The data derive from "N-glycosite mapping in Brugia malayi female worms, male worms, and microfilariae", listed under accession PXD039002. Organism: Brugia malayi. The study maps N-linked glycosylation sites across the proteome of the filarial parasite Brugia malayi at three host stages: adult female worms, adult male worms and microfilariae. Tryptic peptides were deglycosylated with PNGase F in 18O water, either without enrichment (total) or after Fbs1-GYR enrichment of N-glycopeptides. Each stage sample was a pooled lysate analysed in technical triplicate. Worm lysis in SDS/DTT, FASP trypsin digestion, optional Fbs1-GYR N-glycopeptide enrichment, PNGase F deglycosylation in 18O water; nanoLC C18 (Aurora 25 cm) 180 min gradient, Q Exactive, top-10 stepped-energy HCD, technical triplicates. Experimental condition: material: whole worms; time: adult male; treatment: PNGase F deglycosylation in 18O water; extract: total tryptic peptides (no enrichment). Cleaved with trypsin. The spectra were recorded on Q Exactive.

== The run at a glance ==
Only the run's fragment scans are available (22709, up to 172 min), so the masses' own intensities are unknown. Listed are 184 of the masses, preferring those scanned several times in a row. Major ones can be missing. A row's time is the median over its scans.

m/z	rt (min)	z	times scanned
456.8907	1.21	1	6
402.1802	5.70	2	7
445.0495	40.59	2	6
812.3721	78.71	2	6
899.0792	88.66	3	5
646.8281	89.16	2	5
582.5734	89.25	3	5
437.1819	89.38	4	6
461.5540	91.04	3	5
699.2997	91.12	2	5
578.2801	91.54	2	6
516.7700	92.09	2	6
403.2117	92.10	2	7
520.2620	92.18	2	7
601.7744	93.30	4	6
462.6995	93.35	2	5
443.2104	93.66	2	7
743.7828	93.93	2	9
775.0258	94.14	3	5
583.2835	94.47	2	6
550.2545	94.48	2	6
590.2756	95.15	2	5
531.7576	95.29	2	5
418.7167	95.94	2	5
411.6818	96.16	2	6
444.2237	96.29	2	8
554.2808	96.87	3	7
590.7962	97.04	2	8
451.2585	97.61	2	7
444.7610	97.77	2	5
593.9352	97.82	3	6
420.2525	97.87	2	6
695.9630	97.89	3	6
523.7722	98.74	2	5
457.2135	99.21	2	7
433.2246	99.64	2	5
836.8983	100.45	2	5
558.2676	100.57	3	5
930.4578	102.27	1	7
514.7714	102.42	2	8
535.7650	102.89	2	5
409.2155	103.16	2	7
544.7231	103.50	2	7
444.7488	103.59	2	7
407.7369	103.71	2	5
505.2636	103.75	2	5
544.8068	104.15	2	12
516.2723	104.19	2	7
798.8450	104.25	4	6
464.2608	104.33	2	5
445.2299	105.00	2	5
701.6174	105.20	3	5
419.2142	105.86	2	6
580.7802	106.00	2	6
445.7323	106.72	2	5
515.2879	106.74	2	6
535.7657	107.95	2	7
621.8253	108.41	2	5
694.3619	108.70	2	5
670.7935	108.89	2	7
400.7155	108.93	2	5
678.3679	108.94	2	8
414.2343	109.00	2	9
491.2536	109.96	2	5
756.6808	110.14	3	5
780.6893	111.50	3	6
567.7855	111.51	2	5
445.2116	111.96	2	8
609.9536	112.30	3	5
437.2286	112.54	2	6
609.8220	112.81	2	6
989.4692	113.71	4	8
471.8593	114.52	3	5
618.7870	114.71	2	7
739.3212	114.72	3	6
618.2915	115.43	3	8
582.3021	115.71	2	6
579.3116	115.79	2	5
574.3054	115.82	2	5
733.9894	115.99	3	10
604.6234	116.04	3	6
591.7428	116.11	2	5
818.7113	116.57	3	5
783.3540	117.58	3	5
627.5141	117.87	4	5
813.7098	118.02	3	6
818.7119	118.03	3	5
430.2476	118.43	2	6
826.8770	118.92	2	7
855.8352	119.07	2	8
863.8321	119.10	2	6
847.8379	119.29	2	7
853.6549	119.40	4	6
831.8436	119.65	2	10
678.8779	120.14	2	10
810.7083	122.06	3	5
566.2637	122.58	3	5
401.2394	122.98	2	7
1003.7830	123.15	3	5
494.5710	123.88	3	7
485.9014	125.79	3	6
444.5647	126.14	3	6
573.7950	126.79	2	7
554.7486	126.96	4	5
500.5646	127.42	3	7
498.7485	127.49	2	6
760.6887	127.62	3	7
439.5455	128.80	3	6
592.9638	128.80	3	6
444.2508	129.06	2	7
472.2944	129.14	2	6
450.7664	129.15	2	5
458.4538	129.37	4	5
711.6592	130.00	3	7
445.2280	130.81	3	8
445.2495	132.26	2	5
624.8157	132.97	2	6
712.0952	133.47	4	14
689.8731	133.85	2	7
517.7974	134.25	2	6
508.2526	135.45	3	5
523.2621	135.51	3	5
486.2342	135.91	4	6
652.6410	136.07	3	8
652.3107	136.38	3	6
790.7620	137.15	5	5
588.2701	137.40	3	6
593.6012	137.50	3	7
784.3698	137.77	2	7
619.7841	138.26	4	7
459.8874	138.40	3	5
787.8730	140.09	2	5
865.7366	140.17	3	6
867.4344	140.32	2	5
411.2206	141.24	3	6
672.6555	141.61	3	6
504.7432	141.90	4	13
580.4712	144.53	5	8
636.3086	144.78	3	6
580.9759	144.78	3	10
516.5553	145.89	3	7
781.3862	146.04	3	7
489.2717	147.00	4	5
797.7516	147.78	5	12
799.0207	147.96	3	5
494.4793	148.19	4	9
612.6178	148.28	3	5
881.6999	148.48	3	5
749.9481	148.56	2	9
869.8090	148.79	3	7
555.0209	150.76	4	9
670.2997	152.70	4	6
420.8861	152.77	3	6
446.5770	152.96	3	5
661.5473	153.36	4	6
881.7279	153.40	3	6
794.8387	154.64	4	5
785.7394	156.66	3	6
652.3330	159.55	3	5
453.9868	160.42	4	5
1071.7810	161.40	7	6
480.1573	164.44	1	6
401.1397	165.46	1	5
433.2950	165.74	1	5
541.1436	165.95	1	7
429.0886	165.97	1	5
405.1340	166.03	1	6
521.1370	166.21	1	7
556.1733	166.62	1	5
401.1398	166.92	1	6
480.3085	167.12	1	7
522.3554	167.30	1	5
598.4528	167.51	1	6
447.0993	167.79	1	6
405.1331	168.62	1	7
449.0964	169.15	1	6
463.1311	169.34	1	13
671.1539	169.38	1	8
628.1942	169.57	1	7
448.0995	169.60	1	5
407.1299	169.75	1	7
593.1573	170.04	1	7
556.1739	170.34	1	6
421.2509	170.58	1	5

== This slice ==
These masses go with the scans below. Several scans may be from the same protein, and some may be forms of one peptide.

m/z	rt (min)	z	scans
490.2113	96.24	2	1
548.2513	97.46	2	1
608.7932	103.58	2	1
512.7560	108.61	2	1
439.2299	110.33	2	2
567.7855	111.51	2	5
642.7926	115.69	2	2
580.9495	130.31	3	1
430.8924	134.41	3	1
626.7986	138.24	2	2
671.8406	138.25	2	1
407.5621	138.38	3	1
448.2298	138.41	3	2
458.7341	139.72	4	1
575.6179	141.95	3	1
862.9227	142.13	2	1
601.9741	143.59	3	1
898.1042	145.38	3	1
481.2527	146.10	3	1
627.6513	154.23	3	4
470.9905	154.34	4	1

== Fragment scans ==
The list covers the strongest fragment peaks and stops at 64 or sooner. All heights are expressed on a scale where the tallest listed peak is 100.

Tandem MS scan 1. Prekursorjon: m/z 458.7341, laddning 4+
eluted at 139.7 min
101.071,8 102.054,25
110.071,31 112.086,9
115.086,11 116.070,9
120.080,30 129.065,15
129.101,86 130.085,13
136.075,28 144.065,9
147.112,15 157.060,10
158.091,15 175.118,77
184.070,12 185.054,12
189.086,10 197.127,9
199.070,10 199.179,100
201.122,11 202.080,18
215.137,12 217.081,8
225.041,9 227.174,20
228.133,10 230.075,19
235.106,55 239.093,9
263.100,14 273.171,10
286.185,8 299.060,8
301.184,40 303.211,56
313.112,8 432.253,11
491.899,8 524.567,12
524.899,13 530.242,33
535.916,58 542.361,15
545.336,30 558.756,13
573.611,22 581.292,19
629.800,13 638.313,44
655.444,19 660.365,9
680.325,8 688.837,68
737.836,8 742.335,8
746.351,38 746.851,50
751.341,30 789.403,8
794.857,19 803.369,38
Annotated peaks: 175.118: y1 +R, 303.211: y2 +K, 432.253: y3 +E, 545.336: y4 +L, 273.171: y4²⁺, 660.365: y5 +D, 789.403: y6 +E, 581.292: y9²⁺ +SER, 638.313: y10²⁺ +N, 688.837: y11²⁺ +T, 746.351: y12²⁺ +D, 803.369: y13²⁺ +N, 535.916: y13³⁺, 573.611: y14³⁺ +I, 227.174: b2 +II, 158.091: y1-NH3, 286.185: y2-NH3, 629.800: y10-NH3²⁺, 680.325: y11-NH3²⁺, 737.836: y12-NH3²⁺, 794.857: y13-NH3²⁺, 199.179: a2, 184.070: internal NS-H2O, 189.086: internal DT-CO, 199.070: internal DT-H2O, 202.080: internal NS, 217.081: internal DT, 228.133: internal IN, 230.075: internal ND, 102.054: imm. E, 112.086: imm. R-NH3, 746.851: y12²⁺+i
Call: IINDTNSEREDLEKR
Match confidence: 99%

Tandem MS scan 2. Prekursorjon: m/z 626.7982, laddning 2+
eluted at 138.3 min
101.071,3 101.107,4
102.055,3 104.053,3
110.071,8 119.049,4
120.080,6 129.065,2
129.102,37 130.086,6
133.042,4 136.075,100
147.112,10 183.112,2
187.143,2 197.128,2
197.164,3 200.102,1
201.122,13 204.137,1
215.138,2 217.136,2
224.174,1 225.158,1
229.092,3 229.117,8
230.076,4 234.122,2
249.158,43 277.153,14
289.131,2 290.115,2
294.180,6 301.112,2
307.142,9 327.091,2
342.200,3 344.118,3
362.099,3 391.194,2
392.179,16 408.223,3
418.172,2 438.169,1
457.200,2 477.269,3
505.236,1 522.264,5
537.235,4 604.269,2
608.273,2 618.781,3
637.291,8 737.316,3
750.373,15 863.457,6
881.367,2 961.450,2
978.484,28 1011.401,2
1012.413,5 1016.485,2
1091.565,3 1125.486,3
Annotated peaks: 147.112: y1 +K, 307.142: y2 +C(cam), 537.235: y4 +TE, 1011.401: y8, 129.102: y1-H2O, 130.086: y1-NH3, 289.131: y2-H2O, 290.115: y2-NH3, 418.172: y3-H2O, 224.174: b2-H2O, 225.158: b2-NH3, 101.107: a1, 102.055: imm. E, 104.053: imm. M, 133.042: imm. C(cam)
Call: KLMDDLTEC(cam)K
Match confidence: 90%

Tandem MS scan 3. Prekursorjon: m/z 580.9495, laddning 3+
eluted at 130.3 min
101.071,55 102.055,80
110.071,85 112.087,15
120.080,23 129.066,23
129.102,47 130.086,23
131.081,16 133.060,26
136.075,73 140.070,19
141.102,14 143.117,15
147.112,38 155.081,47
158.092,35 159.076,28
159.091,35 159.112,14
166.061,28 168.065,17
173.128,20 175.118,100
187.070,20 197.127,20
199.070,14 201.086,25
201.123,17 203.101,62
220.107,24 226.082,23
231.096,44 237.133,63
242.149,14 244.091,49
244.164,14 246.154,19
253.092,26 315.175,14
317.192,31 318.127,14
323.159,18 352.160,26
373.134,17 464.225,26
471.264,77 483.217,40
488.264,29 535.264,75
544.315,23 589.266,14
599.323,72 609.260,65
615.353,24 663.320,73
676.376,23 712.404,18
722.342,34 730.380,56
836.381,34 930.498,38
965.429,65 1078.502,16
Annotated peaks: 175.118: y1 +R, 246.154: y2 +A, 317.192: y3 +A, 464.225: y4 +M(ox), 535.264: y5 +A, 663.320: y6 +Q, 237.133: b2 +VH, 352.160: b3 +D, 609.260: b5 +QE, 722.342: b6 +I, 836.381: b7 +N, 965.429: b8 +E, 483.217: b8²⁺, 1078.502: b9 +L, 158.092: y1-NH3, 471.264: y5-CH4SO, 599.323: y6-CH4SO, 712.404: y7-CH4SO, 373.134: internal DQE, 101.071: imm. Q, 102.055: imm. E, 110.071: imm. H, 112.087: imm. R-NH3
Call: VHDQEINELQAM(ox)AAR
Match confidence: 99%

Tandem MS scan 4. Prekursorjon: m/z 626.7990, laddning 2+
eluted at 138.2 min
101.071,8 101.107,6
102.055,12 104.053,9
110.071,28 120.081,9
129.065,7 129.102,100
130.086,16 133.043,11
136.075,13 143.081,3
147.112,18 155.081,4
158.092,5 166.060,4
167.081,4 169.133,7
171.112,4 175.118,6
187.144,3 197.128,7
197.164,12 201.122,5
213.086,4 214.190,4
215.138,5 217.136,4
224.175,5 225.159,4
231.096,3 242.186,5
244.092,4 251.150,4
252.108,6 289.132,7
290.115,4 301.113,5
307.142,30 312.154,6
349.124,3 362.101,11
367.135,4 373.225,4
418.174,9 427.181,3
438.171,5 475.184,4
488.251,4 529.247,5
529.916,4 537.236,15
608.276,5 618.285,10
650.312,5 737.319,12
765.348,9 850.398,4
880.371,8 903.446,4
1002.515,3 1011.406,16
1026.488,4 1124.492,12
The same precursor as scan 2 and at about the same time. Recurring here: that scan's y1, y2, y4 and y8.
Annotated peaks: 147.112: y1 +K, 307.142: y2 +C(cam), 537.236: y4 +TE, 650.312: y5 +L, 765.348: y6 +D, 880.371: y7 +D, 1011.406: y8 +M, 1124.492: y9 +L, 242.186: b2 +KL, 373.225: b3 +M, 488.251: b4 +D, 129.102: y1-H2O, 130.086: y1-NH3, 289.132: y2-H2O, 290.115: y2-NH3, 418.174: y3-H2O, 224.175: b2-H2O, 225.159: b2-NH3, 101.107: a1, 214.190: a2, 618.285: parent-NH3²⁺, 362.101: internal MDD, 475.184: internal LMDD, 102.055: imm. E, 104.053: imm. M, 133.043: imm. C(cam)
Call: KLMDDLTEC(cam)K
Match confidence: 99%

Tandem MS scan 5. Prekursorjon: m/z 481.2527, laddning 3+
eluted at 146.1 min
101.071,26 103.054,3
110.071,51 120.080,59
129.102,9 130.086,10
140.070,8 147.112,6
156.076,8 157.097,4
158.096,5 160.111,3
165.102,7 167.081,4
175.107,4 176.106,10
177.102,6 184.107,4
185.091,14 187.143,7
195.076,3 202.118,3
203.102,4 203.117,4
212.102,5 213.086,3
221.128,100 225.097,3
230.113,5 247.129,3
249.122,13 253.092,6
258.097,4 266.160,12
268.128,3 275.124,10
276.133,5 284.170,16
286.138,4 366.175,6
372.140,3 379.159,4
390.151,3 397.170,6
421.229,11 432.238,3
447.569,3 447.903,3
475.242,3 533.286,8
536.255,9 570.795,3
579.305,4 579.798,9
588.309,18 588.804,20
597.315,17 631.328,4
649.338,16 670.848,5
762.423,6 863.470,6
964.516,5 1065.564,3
Annotated peaks: 147.112: y1 +K, 284.170: y2 +H, 421.229: y3 +H, 536.255: y4 +D, 649.338: y5 +I, 762.423: y6 +I, 863.470: y7 +T, 432.238: y7²⁺, 964.516: y8 +T, 1065.564: y9 +T, 533.286: y9²⁺, 597.315: y10²⁺ +Q, 670.848: y11²⁺ +F, 447.569: y11³⁺, 249.122: b2 +TF, 129.102: y1-H2O, 130.086: y1-NH3, 266.160: y2-H2O, 631.328: y5-H2O, 588.309: y10-H2O²⁺, 588.804: y10-NH3²⁺, 221.128: a2, 475.242: parent-H2O³⁺, 175.107: internal TT-CO, 185.091: internal TT-H2O, 202.118: internal QT-CO, 203.102: internal TT, 212.102: internal QT-H2O, 225.097: internal DH-CO, 230.113: internal QT, 247.129: internal HH-CO, 253.092: internal DH, 275.124: internal HH, 276.133: internal FQ, 366.175: internal IDH, 390.151: internal DHH, 101.071: imm. Q, 110.071: imm. H, 120.080: imm. F, 447.903: y11³⁺+i
Call: TFQTTTIIDHHK
Match confidence: 99%

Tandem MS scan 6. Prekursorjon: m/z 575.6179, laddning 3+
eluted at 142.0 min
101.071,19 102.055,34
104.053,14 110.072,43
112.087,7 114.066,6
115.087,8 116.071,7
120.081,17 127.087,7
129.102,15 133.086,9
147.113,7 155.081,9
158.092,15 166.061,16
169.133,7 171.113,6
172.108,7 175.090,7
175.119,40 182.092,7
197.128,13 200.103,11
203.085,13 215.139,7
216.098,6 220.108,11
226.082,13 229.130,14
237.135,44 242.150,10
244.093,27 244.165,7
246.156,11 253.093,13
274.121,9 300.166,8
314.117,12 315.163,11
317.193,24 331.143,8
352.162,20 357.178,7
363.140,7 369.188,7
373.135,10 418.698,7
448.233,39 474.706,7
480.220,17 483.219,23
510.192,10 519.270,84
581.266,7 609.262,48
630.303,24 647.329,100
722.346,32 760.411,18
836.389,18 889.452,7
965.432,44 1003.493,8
Against scan 3, the neutral mass is about 15.99 Da lighter. The peaks in common include scan 3's b5, b6, b7, b8, b8²⁺, y1, y2 and y3. Moved by the same mass: scan 3's y4 to 448.233, y5 to 519.270, y6 to 647.329.
Annotated peaks: 175.119: y1 +R, 246.156: y2 +A, 317.193: y3 +A, 448.233: y4 +M, 519.270: y5 +A, 647.329: y6 +Q, 760.411: y7 +L, 889.452: y8 +E, 1003.493: y9 +N, 237.135: b2 +VH, 352.162: b3 +D, 480.220: b4 +Q, 609.262: b5 +E, 722.346: b6 +I, 836.389: b7 +N, 418.698: b7²⁺, 965.432: b8 +E, 483.219: b8²⁺, 158.092: y1-NH3, 229.130: y2-NH3, 300.166: y3-NH3, 630.303: y6-NH3, 474.706: b8-NH3²⁺, 581.266: a5, 172.108: internal QA-CO, 175.090: internal AM-CO, 200.103: internal QA, 203.085: internal AM, 216.098: internal DQ-CO, 242.150: internal LQ, 244.093: internal DQ, 253.093: internal HD, 274.121: internal AMA, 331.143: internal QAM, 357.178: internal EIN, 373.135: internal DQE, 510.192: internal HDQE, 101.071: imm. Q, 102.055: imm. E, 104.053: imm. M, 110.072: imm. H, 112.087: imm. R-NH3
Call: VHDQEINELQAMAAR
Match confidence: 99%

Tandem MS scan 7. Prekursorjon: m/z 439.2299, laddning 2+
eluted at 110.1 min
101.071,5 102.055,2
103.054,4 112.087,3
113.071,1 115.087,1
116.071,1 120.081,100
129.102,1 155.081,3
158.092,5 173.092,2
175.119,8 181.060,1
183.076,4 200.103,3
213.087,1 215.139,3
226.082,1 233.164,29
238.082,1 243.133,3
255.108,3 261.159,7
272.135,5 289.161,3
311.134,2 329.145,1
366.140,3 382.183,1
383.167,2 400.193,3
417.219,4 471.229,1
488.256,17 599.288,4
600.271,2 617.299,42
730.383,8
Annotated peaks: 175.119: y1 +R, 289.161: y2 +N, 417.219: y3 +Q, 488.256: y4 +A, 617.299: y5 +E, 730.383: y6 +L, 261.159: b2 +FL, 158.092: y1-NH3, 272.135: y2-NH3, 400.193: y3-NH3, 471.229: y4-NH3, 599.288: y5-H2O, 600.271: y5-NH3, 233.164: a2, 200.103: internal AQ, 215.139: internal LE-CO, 243.133: internal LE, 311.134: internal EAQ-H2O, 329.145: internal EAQ, 101.071: imm. Q, 102.055: imm. E, 112.087: imm. R-NH3, 120.081: imm. F
Call: FLEAQNR
Match confidence: 99%

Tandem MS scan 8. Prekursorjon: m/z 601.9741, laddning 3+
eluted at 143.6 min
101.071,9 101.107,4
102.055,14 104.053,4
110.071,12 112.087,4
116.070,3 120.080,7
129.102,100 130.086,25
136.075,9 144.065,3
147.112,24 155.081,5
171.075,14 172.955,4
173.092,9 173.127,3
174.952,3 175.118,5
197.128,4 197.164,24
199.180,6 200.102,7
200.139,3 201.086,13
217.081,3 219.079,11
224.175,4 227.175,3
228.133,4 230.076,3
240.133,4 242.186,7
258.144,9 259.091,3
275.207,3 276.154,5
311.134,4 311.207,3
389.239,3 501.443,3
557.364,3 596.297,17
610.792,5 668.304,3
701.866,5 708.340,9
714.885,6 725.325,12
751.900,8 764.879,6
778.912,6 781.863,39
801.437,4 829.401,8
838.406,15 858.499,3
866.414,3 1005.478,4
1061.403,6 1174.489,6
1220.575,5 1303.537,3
Annotated peaks: 147.112: y1 +K, 276.154: y2 +E, 389.239: y3 +L, 1005.478: y8, 1220.575: y10 +TN, 610.792: y10²⁺, 668.304: y11²⁺ +D, 725.325: y12²⁺ +N, 781.863: y13²⁺ +I, 838.406: y14²⁺ +I, 242.186: b2 +KI, 708.340: b12²⁺, 764.879: b13²⁺ +L, 829.401: b14²⁺ +E, 129.102: y1-H2O, 130.086: y1-NH3, 258.144: y2-H2O, 224.175: b2-H2O, 101.107: a1, 596.297: parent-NH3³⁺, 102.055: imm. E, 112.087: imm. R-NH3
Call: KIINDTNSEREDLEK
Match confidence: 99%

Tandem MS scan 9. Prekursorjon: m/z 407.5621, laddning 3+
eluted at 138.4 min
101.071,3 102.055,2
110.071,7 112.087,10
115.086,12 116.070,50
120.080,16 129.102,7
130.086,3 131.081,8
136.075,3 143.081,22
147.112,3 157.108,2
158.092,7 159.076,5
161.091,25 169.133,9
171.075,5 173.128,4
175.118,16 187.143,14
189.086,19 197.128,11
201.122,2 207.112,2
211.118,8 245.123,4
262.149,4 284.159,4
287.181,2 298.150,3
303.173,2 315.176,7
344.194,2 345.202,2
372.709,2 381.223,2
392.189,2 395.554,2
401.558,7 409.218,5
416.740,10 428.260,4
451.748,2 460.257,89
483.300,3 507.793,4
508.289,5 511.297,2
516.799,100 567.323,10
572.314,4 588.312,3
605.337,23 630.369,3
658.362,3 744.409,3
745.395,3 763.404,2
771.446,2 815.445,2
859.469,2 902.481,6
Annotated peaks: 175.118: y1 +R, 262.149: y2 +S, 409.218: y3 +F, 508.289: y4 +V, 605.337: y5 +P, 303.173: y5²⁺, 381.223: y6²⁺ +R, 416.740: y7²⁺ +A, 460.257: y8²⁺ +S, 516.799: y9²⁺ +I, 567.323: y10²⁺ +T, 189.086: b2 +ST, 157.108: y1-H2O, 158.092: y1-NH3, 245.123: y2-NH3, 392.189: y3-NH3, 588.312: y5-NH3, 744.409: y6-NH3, 372.709: y6-NH3²⁺, 815.445: y7-NH3, 902.481: y8-NH3, 451.748: y8-NH3²⁺, 507.793: y9-H2O²⁺, 171.075: b2-H2O, 284.159: b3-H2O, 161.091: a2, 401.558: parent-H2O³⁺, 131.081: internal SA-CO, 159.076: internal SA, 169.133: internal PV-CO, 173.128: internal IS-CO, 197.128: internal PV, 201.122: internal IS, 315.176: internal SAR, 344.194: internal PVF, 428.260: internal ISAR, 112.087: imm. R-NH3, 120.080: imm. F
Call: STISARPVFSR
Match confidence: 99%

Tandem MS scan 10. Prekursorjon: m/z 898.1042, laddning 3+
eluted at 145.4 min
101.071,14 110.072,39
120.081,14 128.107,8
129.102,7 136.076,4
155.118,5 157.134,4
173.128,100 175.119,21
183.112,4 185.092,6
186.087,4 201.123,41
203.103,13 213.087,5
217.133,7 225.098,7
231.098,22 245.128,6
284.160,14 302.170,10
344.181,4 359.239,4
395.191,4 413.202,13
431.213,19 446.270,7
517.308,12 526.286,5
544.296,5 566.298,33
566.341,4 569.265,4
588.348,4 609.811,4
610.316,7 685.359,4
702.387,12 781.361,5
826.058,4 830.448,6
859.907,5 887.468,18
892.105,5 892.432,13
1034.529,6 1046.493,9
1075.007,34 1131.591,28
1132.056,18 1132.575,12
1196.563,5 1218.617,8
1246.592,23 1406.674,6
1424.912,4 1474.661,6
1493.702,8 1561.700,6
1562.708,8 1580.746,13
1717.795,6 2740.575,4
Annotated peaks: 175.119: y1 +R, 359.239: y3 +AI, 446.270: y4 +S, 517.308: y5 +A, 588.348: y6 +A, 702.387: y7 +N, 830.448: y8 +Q, 887.468: y9 +G, 1034.529: y10 +F, 1131.591: y11 +P, 566.298: y11²⁺, 1218.617: y12 +S, 609.811: y12²⁺, 1406.674: y14 +GM, 1493.702: y15 +S, 1580.746: y16 +S, 1717.795: y17 +H, 1046.493: y21²⁺, 1075.007: y22²⁺ +G, 1246.592: y25²⁺ +TEI, 201.123: b2 +TV, 302.170: b3 +T, 431.213: b4 +E, 544.296: b5 +I, 1561.700: b16, 781.361: b16²⁺, 685.359: y7-NH3, 183.112: b2-H2O, 284.160: b3-H2O, 413.202: b4-H2O, 526.286: b5-H2O, 173.128: a2, 892.105: parent-H2O³⁺, 892.432: parent-NH3³⁺, 185.092: internal SP, 186.087: internal GQ, 203.103: internal TE-CO, 213.087: internal TE-H2O, 217.133: internal PF-CO, 225.098: internal HS, 231.098: internal TE, 245.128: internal PF, 344.181: internal TEI, 101.071: imm. Q, 110.072: imm. H, 120.081: imm. F, 1562.708: b16+i
Call: TVTEIGSSSLHSSGMSPFGQNAASAIR
Match confidence: 99%

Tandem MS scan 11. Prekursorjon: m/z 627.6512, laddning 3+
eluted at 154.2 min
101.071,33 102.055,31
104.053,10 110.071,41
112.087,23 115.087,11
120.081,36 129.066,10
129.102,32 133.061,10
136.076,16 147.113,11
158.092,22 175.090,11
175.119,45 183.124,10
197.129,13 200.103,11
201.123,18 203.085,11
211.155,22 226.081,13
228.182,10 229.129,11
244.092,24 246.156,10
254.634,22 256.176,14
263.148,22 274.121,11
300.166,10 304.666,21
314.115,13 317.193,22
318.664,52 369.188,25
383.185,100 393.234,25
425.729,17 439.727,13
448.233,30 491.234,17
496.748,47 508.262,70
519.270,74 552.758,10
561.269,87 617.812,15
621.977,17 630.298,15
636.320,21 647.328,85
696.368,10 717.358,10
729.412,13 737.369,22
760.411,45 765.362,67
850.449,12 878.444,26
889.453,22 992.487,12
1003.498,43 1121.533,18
Against scan 6, this peptide measures about 156.10 Da heavier. Shared peaks include that scan's y2, y3, y4, y5, y6, y7, y8 and y9. Moved by the same mass: that scan's b2 to 393.234 (b3 here), b3 to 508.262 (b4 here), b4 to 636.320 (b5 here), b5 to 765.362 (b6 here), b6 to 878.444 (b7 here).
Annotated peaks: 175.119: y1 +R, 246.156: y2 +A, 317.193: y3 +A, 448.233: y4 +M, 519.270: y5 +A, 647.328: y6 +Q, 760.411: y7 +L, 889.453: y8 +E, 1003.498: y9 +N, 256.176: b2 +RV, 393.234: b3 +H, 508.262: b4 +D, 254.634: b4²⁺, 636.320: b5 +Q, 318.664: b5²⁺, 765.362: b6 +E, 383.185: b6²⁺, 878.444: b7 +I, 439.727: b7²⁺, 992.487: b8 +N, 496.748: b8²⁺, 1121.533: b9 +E, 561.269: b9²⁺, 617.812: b10²⁺ +L, 717.358: b12²⁺ +QA, 158.092: y1-NH3, 229.129: y2-NH3, 300.166: y3-NH3, 630.298: y6-NH3, 120.081: b2-NH3²⁺, 491.234: b4-NH3, 552.758: b9-NH3²⁺, 228.182: a2, 737.369: a6, 850.449: a7, 621.977: parent-NH3³⁺, 175.090: internal AM-CO, 200.103: internal QA, 203.085: internal AM, 244.092: internal DQ, 274.121: internal AMA, 101.071: imm. Q, 102.055: imm. E, 104.053: imm. M, 110.071: imm. H, 112.087: imm. R-NH3
Call: RVHDQEINELQAMAAR
Match confidence: 99%

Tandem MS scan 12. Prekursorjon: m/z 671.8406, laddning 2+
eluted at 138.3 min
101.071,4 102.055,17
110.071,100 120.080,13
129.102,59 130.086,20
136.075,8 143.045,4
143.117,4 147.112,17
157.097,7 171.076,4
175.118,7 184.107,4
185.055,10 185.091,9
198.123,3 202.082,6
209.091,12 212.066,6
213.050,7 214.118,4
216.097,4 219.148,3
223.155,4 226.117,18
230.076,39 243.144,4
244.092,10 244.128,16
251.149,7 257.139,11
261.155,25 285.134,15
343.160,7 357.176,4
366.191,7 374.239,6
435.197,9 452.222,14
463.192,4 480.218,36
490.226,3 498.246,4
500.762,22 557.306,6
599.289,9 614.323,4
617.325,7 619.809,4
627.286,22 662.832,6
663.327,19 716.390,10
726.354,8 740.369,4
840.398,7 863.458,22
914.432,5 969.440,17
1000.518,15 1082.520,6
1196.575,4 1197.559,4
Annotated peaks: 147.112: y1 +K, 261.155: y2 +N, 374.239: y3 +L, 617.325: y5 +NE, 716.390: y6 +V, 863.458: y7 +F, 1000.518: y8 +H, 500.762: y8²⁺, 557.306: y9²⁺ +L, 614.323: y10²⁺ +N, 230.076: b2 +DN, 343.160: b3 +L, 480.218: b4 +H, 627.286: b5 +F, 726.354: b6 +V, 840.398: b7 +N, 969.440: b8 +E, 1082.520: b9 +L, 1196.575: b10 +N, 129.102: y1-H2O, 130.086: y1-NH3, 243.144: y2-H2O, 244.128: y2-NH3, 212.066: b2-H2O, 213.050: b2-NH3, 463.192: b4-NH3, 202.082: a2, 452.222: a4, 599.289: a5, 662.832: parent-H2O²⁺, 663.327: parent-NH3²⁺, 214.118: internal VN, 216.097: internal NE-CO, 223.155: internal LH-CO, 244.092: internal NE, 251.149: internal LH, 257.139: internal HF-CO, 285.134: internal HF, 357.176: internal NEL, 490.226: internal FVNE, 498.246: internal HFVN, 102.055: imm. E, 110.071: imm. H, 120.080: imm. F
Call: DNLHFVNELNK
Match confidence: 99%

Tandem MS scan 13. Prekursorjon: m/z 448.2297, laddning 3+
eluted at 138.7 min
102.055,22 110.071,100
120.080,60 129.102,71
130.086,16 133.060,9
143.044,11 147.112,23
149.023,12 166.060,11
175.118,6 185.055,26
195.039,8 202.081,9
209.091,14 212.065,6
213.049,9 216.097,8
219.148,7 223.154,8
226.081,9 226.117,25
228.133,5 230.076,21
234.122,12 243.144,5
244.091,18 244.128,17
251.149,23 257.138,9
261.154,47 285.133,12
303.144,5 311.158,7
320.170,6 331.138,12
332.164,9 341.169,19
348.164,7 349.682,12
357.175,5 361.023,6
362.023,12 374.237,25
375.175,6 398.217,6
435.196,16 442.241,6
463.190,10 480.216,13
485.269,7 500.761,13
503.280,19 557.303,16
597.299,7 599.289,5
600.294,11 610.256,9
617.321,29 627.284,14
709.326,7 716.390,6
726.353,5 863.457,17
Same neutral mass as scan 12, at another charge and at about the same time. Shared peaks include that scan's y1, y2, y3, y5, y6, y7, y8²⁺ and y9²⁺.
Annotated peaks: 147.112: y1 +K, 261.154: y2 +N, 374.237: y3 +L, 503.280: y4 +E, 617.321: y5 +N, 716.390: y6 +V, 863.457: y7 +F, 500.761: y8²⁺ +H, 557.303: y9²⁺ +L, 230.076: b2 +DN, 480.216: b4 +LH, 627.284: b5 +F, 726.353: b6 +V, 129.102: y1-H2O, 130.086: y1-NH3, 243.144: y2-H2O, 244.128: y2-NH3, 485.269: y4-H2O, 600.294: y5-NH3, 212.065: b2-H2O, 213.049: b2-NH3, 463.190: b4-NH3, 610.256: b5-NH3, 709.326: b6-NH3, 202.081: a2, 599.289: a5, 216.097: internal NE-CO, 223.154: internal LH-CO, 226.081: internal NE-H2O, 228.133: internal NL, 244.091: internal NE, 251.149: internal LH, 257.138: internal HF-CO, 285.133: internal HF, 357.175: internal NEL, 398.217: internal LHF, 102.055: imm. E, 110.071: imm. H, 120.080: imm. F
Call: DNLHFVNELNK
Match confidence: 99%

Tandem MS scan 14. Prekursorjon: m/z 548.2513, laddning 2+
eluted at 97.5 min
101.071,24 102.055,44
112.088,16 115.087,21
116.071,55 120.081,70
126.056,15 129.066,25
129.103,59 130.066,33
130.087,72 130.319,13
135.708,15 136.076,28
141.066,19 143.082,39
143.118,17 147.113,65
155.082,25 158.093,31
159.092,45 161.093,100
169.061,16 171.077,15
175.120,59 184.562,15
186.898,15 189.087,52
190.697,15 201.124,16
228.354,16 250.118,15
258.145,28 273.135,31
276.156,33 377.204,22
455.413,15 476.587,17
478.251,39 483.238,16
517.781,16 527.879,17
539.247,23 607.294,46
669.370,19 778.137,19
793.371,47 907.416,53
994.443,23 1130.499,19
Annotated peaks: 147.113: y1 +K, 276.156: y2 +E, 377.204: y3 +T, 478.251: y4 +T, 607.294: y5 +E, 793.371: y6 +W, 907.416: y7 +N, 994.443: y8 +S, 189.087: b2 +TS, 129.103: y1-H2O, 130.087: y1-NH3, 258.145: y2-H2O, 171.077: b2-H2O, 161.093: a2, 539.247: parent-H2O²⁺, 102.055: imm. E, 159.092: imm. W
Call: TSNWETTEK
Match confidence: 99%

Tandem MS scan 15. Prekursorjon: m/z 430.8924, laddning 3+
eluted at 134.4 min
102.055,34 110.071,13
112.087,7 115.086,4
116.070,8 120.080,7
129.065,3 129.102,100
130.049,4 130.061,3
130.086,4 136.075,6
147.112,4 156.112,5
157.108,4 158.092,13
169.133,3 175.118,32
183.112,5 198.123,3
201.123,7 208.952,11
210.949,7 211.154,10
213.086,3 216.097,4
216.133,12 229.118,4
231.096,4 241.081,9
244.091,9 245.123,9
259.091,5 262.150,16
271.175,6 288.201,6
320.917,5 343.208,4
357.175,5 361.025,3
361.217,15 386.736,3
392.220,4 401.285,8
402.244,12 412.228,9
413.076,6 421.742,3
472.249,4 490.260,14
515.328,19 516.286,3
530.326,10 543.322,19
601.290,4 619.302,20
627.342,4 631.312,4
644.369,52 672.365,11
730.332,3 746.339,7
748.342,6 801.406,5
Annotated peaks: 175.118: y1 +R, 262.150: y2 +S, 361.217: y3 +V, 490.260: y4 +E, 619.302: y5 +E, 748.342: y6 +E, 343.208: b3 +RVS, 543.322: b5 +SL, 672.365: b6 +E, 801.406: b7 +E, 157.108: y1-H2O, 158.092: y1-NH3, 245.123: y2-NH3, 472.249: y4-H2O, 601.290: y5-H2O, 730.332: y6-H2O, 120.080: b2-NH3²⁺, 412.228: b4-H2O, 515.328: a5, 644.369: a6, 102.055: imm. E, 112.087: imm. R-NH3
Call: RVSSLEEEVSR
Match confidence: 99%

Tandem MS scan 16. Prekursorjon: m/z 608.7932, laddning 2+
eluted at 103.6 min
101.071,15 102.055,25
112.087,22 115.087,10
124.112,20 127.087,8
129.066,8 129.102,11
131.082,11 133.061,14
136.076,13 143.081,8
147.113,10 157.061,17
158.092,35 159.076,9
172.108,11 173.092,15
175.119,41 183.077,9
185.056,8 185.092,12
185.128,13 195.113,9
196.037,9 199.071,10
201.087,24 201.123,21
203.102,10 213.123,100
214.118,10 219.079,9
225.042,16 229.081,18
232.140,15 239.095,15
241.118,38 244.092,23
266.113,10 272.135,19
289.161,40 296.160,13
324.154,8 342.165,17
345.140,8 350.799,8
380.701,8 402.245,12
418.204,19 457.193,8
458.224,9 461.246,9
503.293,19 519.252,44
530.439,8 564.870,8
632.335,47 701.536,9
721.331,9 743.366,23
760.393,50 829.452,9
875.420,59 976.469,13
Annotated peaks: 175.119: y1 +R, 289.161: y2 +N, 402.245: y3 +L, 503.293: y4 +T, 632.335: y5 +E, 760.393: y6 +Q, 380.701: y6²⁺, 875.420: y7 +D, 229.081: b2 +(ac)-AD, 342.165: b3 +L, 457.193: b4 +D, 158.092: y1-NH3, 272.135: y2-NH3, 743.366: y6-NH3, 324.154: b3-H2O, 201.087: a2, 458.224: internal ETLN, 101.071: imm. Q, 102.055: imm. E, 112.087: imm. R-NH3
Call: (ac)-ADLDQETLNR
Match confidence: 85%

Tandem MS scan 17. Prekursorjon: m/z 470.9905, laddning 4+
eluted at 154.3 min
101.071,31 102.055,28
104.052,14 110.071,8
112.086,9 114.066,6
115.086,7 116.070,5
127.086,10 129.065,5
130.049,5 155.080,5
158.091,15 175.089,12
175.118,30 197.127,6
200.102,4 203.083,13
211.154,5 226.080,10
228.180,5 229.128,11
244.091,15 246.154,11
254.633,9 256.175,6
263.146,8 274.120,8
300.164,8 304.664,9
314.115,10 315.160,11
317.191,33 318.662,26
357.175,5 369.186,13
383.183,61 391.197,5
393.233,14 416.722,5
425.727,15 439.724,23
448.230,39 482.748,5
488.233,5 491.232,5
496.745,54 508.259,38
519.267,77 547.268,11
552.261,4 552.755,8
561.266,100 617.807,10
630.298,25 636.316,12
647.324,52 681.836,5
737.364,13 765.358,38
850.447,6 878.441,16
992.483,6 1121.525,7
The same neutral mass as scan 11, at another charge and at about the same time. Shared peaks include scan 11's b9²⁺, b10²⁺, y1, y2, y3, y4, y5 and y6.
Annotated peaks: 175.118: y1 +R, 246.154: y2 +A, 317.191: y3 +A, 448.230: y4 +M, 519.267: y5 +A, 647.324: y6 +Q, 256.175: b2 +RV, 393.233: b3 +H, 508.259: b4 +D, 254.633: b4²⁺, 636.316: b5 +Q, 318.662: b5²⁺, 765.358: b6 +E, 383.183: b6²⁺, 878.441: b7 +I, 439.724: b7²⁺, 992.483: b8 +N, 496.745: b8²⁺, 1121.525: b9 +E, 561.266: b9²⁺, 617.807: b10²⁺ +L, 681.836: b11²⁺ +Q, 158.091: y1-NH3, 229.128: y2-NH3, 300.164: y3-NH3, 630.298: y6-NH3, 491.232: b4-NH3, 488.233: b8-NH3²⁺, 552.261: b9-H2O²⁺, 552.755: b9-NH3²⁺, 228.180: a2, 737.364: a6, 850.447: a7, 175.089: internal AM-CO, 200.102: internal QA, 203.083: internal AM, 244.091: internal DQ, 274.120: internal AMA, 357.175: internal EIN, 101.071: imm. Q, 102.055: imm. E, 104.052: imm. M, 110.071: imm. H, 112.086: imm. R-NH3
Call: RVHDQEINELQAMAAR
Match confidence: 99%

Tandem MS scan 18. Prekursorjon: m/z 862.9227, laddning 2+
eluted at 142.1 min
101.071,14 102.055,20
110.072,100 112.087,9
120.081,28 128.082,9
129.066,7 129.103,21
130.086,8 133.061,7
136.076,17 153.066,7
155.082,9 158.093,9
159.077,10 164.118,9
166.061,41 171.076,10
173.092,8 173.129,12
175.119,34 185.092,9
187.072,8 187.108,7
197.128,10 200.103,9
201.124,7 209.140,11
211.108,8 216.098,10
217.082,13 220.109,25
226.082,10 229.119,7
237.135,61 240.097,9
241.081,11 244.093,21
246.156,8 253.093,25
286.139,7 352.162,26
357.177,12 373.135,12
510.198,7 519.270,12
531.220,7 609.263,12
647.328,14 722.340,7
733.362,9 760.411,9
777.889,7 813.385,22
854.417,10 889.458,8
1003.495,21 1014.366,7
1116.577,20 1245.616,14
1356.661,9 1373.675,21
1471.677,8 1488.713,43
Same neutral mass as scan 6, at another charge and at about the same time. Shared peaks include that scan's b6, y1, y2, y5, y6, y7, y8 and y9.
Annotated peaks: 175.119: y1 +R, 246.156: y2 +A, 519.270: y5 +AMA, 647.328: y6 +Q, 760.411: y7 +L, 889.458: y8 +E, 1003.495: y9 +N, 1116.577: y10 +I, 1245.616: y11 +E, 1373.675: y12 +Q, 1488.713: y13 +D, 813.385: y14²⁺ +H, 237.135: b2 +VH, 352.162: b3 +D, 609.263: b5 +QE, 722.340: b6 +I, 158.093: y1-NH3, 1356.661: y12-NH3, 1471.677: y13-NH3, 209.140: a2, 854.417: parent-NH3²⁺, 200.103: internal QA, 216.098: internal DQ-CO, 244.093: internal DQ, 253.093: internal HD, 357.177: internal EIN, 373.135: internal DQE, 101.071: imm. Q, 102.055: imm. E, 110.072: imm. H, 112.087: imm. R-NH3
Call: VHDQEINELQAMAAR
Match confidence: 99%

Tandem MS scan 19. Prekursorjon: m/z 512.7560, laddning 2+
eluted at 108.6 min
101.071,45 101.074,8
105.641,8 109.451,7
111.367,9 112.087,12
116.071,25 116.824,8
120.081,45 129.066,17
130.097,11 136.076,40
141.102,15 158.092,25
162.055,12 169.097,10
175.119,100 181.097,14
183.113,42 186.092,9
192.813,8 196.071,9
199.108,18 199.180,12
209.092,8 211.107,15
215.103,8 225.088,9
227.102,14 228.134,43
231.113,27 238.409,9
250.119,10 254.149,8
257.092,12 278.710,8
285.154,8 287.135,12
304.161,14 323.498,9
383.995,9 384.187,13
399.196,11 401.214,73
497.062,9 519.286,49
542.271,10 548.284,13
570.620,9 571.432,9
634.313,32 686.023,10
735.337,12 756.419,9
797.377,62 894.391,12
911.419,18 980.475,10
Annotated peaks: 175.119: y1 +R, 519.286: y5, 634.313: y6 +D, 797.377: y7 +Y, 399.196: y7²⁺, 911.419: y8 +N, 228.134: b2 +LN, 158.092: y1-NH3, 894.391: y8-NH3, 211.107: b2-NH3, 112.087: imm. R-NH3, 136.076: imm. Y
Call: LNYDGSSIR
Match confidence: 99%

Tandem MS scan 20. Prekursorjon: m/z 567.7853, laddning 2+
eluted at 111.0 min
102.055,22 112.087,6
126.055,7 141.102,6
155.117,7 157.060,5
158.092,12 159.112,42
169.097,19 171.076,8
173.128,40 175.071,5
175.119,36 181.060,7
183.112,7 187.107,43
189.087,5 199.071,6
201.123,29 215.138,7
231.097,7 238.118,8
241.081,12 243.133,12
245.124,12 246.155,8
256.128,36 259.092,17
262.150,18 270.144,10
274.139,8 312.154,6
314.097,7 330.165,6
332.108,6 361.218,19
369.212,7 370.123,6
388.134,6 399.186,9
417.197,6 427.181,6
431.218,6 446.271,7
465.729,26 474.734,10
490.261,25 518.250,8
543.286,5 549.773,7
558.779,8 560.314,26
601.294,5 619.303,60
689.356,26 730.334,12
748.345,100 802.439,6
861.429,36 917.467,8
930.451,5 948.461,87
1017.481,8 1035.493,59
Against scan 15, this peptide measures about 156.10 Da lighter. Recurring here: scan 15's y1, y2, y3, y4, y5 and y6. Moved by the same mass: that scan's b3 to 187.107 (b2 here).
Annotated peaks: 175.119: y1 +R, 262.150: y2 +S, 361.218: y3 +V, 490.261: y4 +E, 619.303: y5 +E, 748.345: y6 +E, 861.429: y7 +L, 431.218: y7²⁺, 948.461: y8 +S, 474.734: y8²⁺, 1035.493: y9 +S, 518.250: y9²⁺, 187.107: b2 +VS, 274.139: b3 +S, 158.092: y1-NH3, 245.124: y2-NH3, 601.294: y5-H2O, 730.334: y6-H2O, 930.451: y8-H2O, 465.729: y8-H2O²⁺, 1017.481: y9-H2O, 169.097: b2-H2O, 256.128: b3-H2O, 369.212: b4-H2O, 159.112: a2, 558.779: parent-H2O²⁺, 157.060: internal SS-H2O, 173.128: internal SL-CO, 175.071: internal SS, 183.112: internal SL-H2O, 201.123: internal SL, 215.138: internal LE-CO, 231.097: internal EE-CO, 241.081: internal EE-H2O, 243.133: internal LE, 259.092: internal EE, 312.154: internal SLE-H2O, 330.165: internal SLE, 370.123: internal EEE-H2O, 388.134: internal EEE, 417.197: internal SSLE, 102.055: imm. E, 112.087: imm. R-NH3
Call: VSSLEEEVSR
Match confidence: 99%

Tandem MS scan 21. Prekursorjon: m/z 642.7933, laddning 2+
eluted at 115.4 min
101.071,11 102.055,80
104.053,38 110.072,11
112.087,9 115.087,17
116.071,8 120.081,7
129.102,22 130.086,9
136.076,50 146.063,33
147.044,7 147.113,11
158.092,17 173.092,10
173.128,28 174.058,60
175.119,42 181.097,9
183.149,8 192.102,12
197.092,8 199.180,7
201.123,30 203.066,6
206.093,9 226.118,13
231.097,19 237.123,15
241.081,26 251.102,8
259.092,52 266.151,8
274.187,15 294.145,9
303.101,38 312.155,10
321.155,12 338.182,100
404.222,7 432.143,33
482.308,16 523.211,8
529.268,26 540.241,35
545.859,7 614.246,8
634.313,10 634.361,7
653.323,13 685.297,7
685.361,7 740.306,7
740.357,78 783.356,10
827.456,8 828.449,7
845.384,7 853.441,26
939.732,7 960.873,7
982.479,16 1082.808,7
Annotated peaks: 175.119: y1 +R, 338.182: y2 +Y, 540.241: y4 +SD, 653.323: y5 +I, 740.357: y6 +S, 853.441: y7 +I, 982.479: y8 +E, 174.058: b1 +(ac)-M, 303.101: b2 +E, 432.143: b3 +E, 158.092: y1-NH3, 321.155: y2-NH3, 523.211: y4-NH3, 614.246: b5-H2O, 146.063: a1, 173.128: internal IS-CO, 201.123: internal IS, 203.066: internal SD, 231.097: internal EE-CO, 241.081: internal EE-H2O, 259.092: internal EE, 102.055: imm. E, 104.053: imm. M, 112.087: imm. R-NH3, 136.076: imm. Y
Call: (ac)-MEEISISDYR
Match confidence: 99%

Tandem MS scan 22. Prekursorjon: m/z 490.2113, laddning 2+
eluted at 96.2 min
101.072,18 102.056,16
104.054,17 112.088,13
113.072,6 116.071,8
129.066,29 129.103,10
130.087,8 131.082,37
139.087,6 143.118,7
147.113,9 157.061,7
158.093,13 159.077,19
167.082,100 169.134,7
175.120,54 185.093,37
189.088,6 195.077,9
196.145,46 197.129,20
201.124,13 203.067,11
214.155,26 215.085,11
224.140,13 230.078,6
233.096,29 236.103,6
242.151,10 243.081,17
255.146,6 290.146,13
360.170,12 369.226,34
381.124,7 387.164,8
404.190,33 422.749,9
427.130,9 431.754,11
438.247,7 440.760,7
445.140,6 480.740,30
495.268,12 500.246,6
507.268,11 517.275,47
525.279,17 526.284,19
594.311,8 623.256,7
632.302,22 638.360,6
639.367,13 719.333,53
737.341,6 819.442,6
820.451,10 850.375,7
Annotated peaks: 175.120: y1 +R, 290.146: y2 +D, 404.190: y3 +N, 517.275: y4 +L, 632.302: y5 +D, 719.333: y6 +S, 360.170: y6²⁺, 850.375: y7 +M, 158.093: y1-NH3, 387.164: y3-NH3, 500.246: y4-NH3, 243.081: b2-H2O, 445.140: b4-H2O, 102.056: a1, 233.096: a2, 104.054: imm. M, 112.088: imm. R-NH3
Call: EMSDLNDR
Match confidence: 99%

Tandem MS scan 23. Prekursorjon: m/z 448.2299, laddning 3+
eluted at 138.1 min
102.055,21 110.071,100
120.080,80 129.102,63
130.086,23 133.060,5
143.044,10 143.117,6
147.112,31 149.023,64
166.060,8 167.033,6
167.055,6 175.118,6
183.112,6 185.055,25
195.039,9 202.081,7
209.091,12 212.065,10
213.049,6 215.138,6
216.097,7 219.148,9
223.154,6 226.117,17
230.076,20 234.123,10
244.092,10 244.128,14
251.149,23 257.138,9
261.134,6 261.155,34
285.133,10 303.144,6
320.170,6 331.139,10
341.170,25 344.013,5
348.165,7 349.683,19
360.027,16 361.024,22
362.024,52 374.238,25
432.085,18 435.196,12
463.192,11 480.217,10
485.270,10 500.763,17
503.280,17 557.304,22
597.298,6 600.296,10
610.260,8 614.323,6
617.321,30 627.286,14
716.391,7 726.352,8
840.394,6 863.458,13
The same precursor as scan 13. The peaks in common include that scan's y2, y3, y4, y5, y6, y7, y8²⁺ and y9²⁺.
Annotated peaks: 147.112: y1 +K, 261.155: y2 +N, 374.238: y3 +L, 503.280: y4 +E, 617.321: y5 +N, 716.391: y6 +V, 863.458: y7 +F, 500.763: y8²⁺ +H, 557.304: y9²⁺ +L, 614.323: y10²⁺ +N, 230.076: b2 +DN, 480.217: b4 +LH, 627.286: b5 +F, 726.352: b6 +V, 840.394: b7 +N, 129.102: y1-H2O, 130.086: y1-NH3, 244.128: y2-NH3, 485.270: y4-H2O, 600.296: y5-NH3, 212.065: b2-H2O, 213.049: b2-NH3, 463.192: b4-NH3, 610.260: b5-NH3, 202.081: a2, 216.097: internal NE-CO, 223.154: internal LH-CO, 244.092: internal NE, 251.149: internal LH, 257.138: internal HF-CO, 285.133: internal HF, 102.055: imm. E, 110.071: imm. H, 120.080: imm. F
Call: DNLHFVNELNK
Match confidence: 99%

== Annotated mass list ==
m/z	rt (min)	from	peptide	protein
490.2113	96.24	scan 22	EMSDLNDR	Uncharacterized protein (A0A4E9F1V6)
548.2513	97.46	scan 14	TSNWETTEK	Uncharacterized protein (A0A4E9F1V6)
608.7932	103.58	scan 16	(ac)-ADLDQETLNR	Uncharacterized protein (A0A4E9F1V6)
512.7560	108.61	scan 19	LNYDGSSIR	Uncharacterized protein (A0A4E9F1V6)
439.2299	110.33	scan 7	FLEAQNR	Uncharacterized protein (A0A4E9F1V6)
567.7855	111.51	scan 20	VSSLEEEVSR	Uncharacterized protein (A0A4E9F1V6)
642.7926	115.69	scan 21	(ac)-MEEISISDYR	Uncharacterized protein (A0A4E9F1V6)
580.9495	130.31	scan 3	VHDQEINELQAM(ox)AAR	Uncharacterized protein (A0A4E9F1V6)
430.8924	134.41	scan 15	RVSSLEEEVSR	Uncharacterized protein (A0A4E9F1V6)
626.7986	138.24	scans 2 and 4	KLMDDLTEC(cam)K	Uncharacterized protein (A0A4E9F1V6)
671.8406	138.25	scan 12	DNLHFVNELNK	Uncharacterized protein (A0A4E9F1V6)
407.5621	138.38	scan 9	STISARPVFSR	Uncharacterized protein (A0A4E9F1V6)
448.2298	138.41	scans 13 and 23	DNLHFVNELNK	Uncharacterized protein (A0A4E9F1V6)
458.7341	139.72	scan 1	IINDTNSEREDLEKR	Uncharacterized protein (A0A4E9F1V6)
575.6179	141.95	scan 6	VHDQEINELQAMAAR	Uncharacterized protein (A0A4E9F1V6)
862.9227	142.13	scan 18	VHDQEINELQAMAAR	Uncharacterized protein (A0A4E9F1V6)
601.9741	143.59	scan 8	KIINDTNSEREDLEK	Uncharacterized protein (A0A4E9F1V6)
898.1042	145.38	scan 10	TVTEIGSSSLHSSGMSPFGQNAASAIR	Uncharacterized protein (A0A4E9F1V6)
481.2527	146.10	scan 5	TFQTTTIIDHHK	Uncharacterized protein (A0A4E9F1V6)
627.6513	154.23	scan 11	RVHDQEINELQAMAAR	Uncharacterized protein (A0A4E9F1V6)
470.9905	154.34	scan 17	RVHDQEINELQAMAAR	Uncharacterized protein (A0A4E9F1V6)

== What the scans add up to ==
- Scans 1, 2, 3, 4, 5, 6, 7, 8, 9, 10, 11, 12, 13, 14, 15, 16, 17, 18, 19, 20, 21, 22 and 23: 17 peptides of Uncharacterized protein (Bm12386, A0A4E9F1V6). These scans cover residues 618-626, 630-638, 692-703, 718-738, 761-787, 796-803, 813-819, 852-867, 870-879, 916-926, 930-940, 943-952 and 971-986 of its 1301 residues.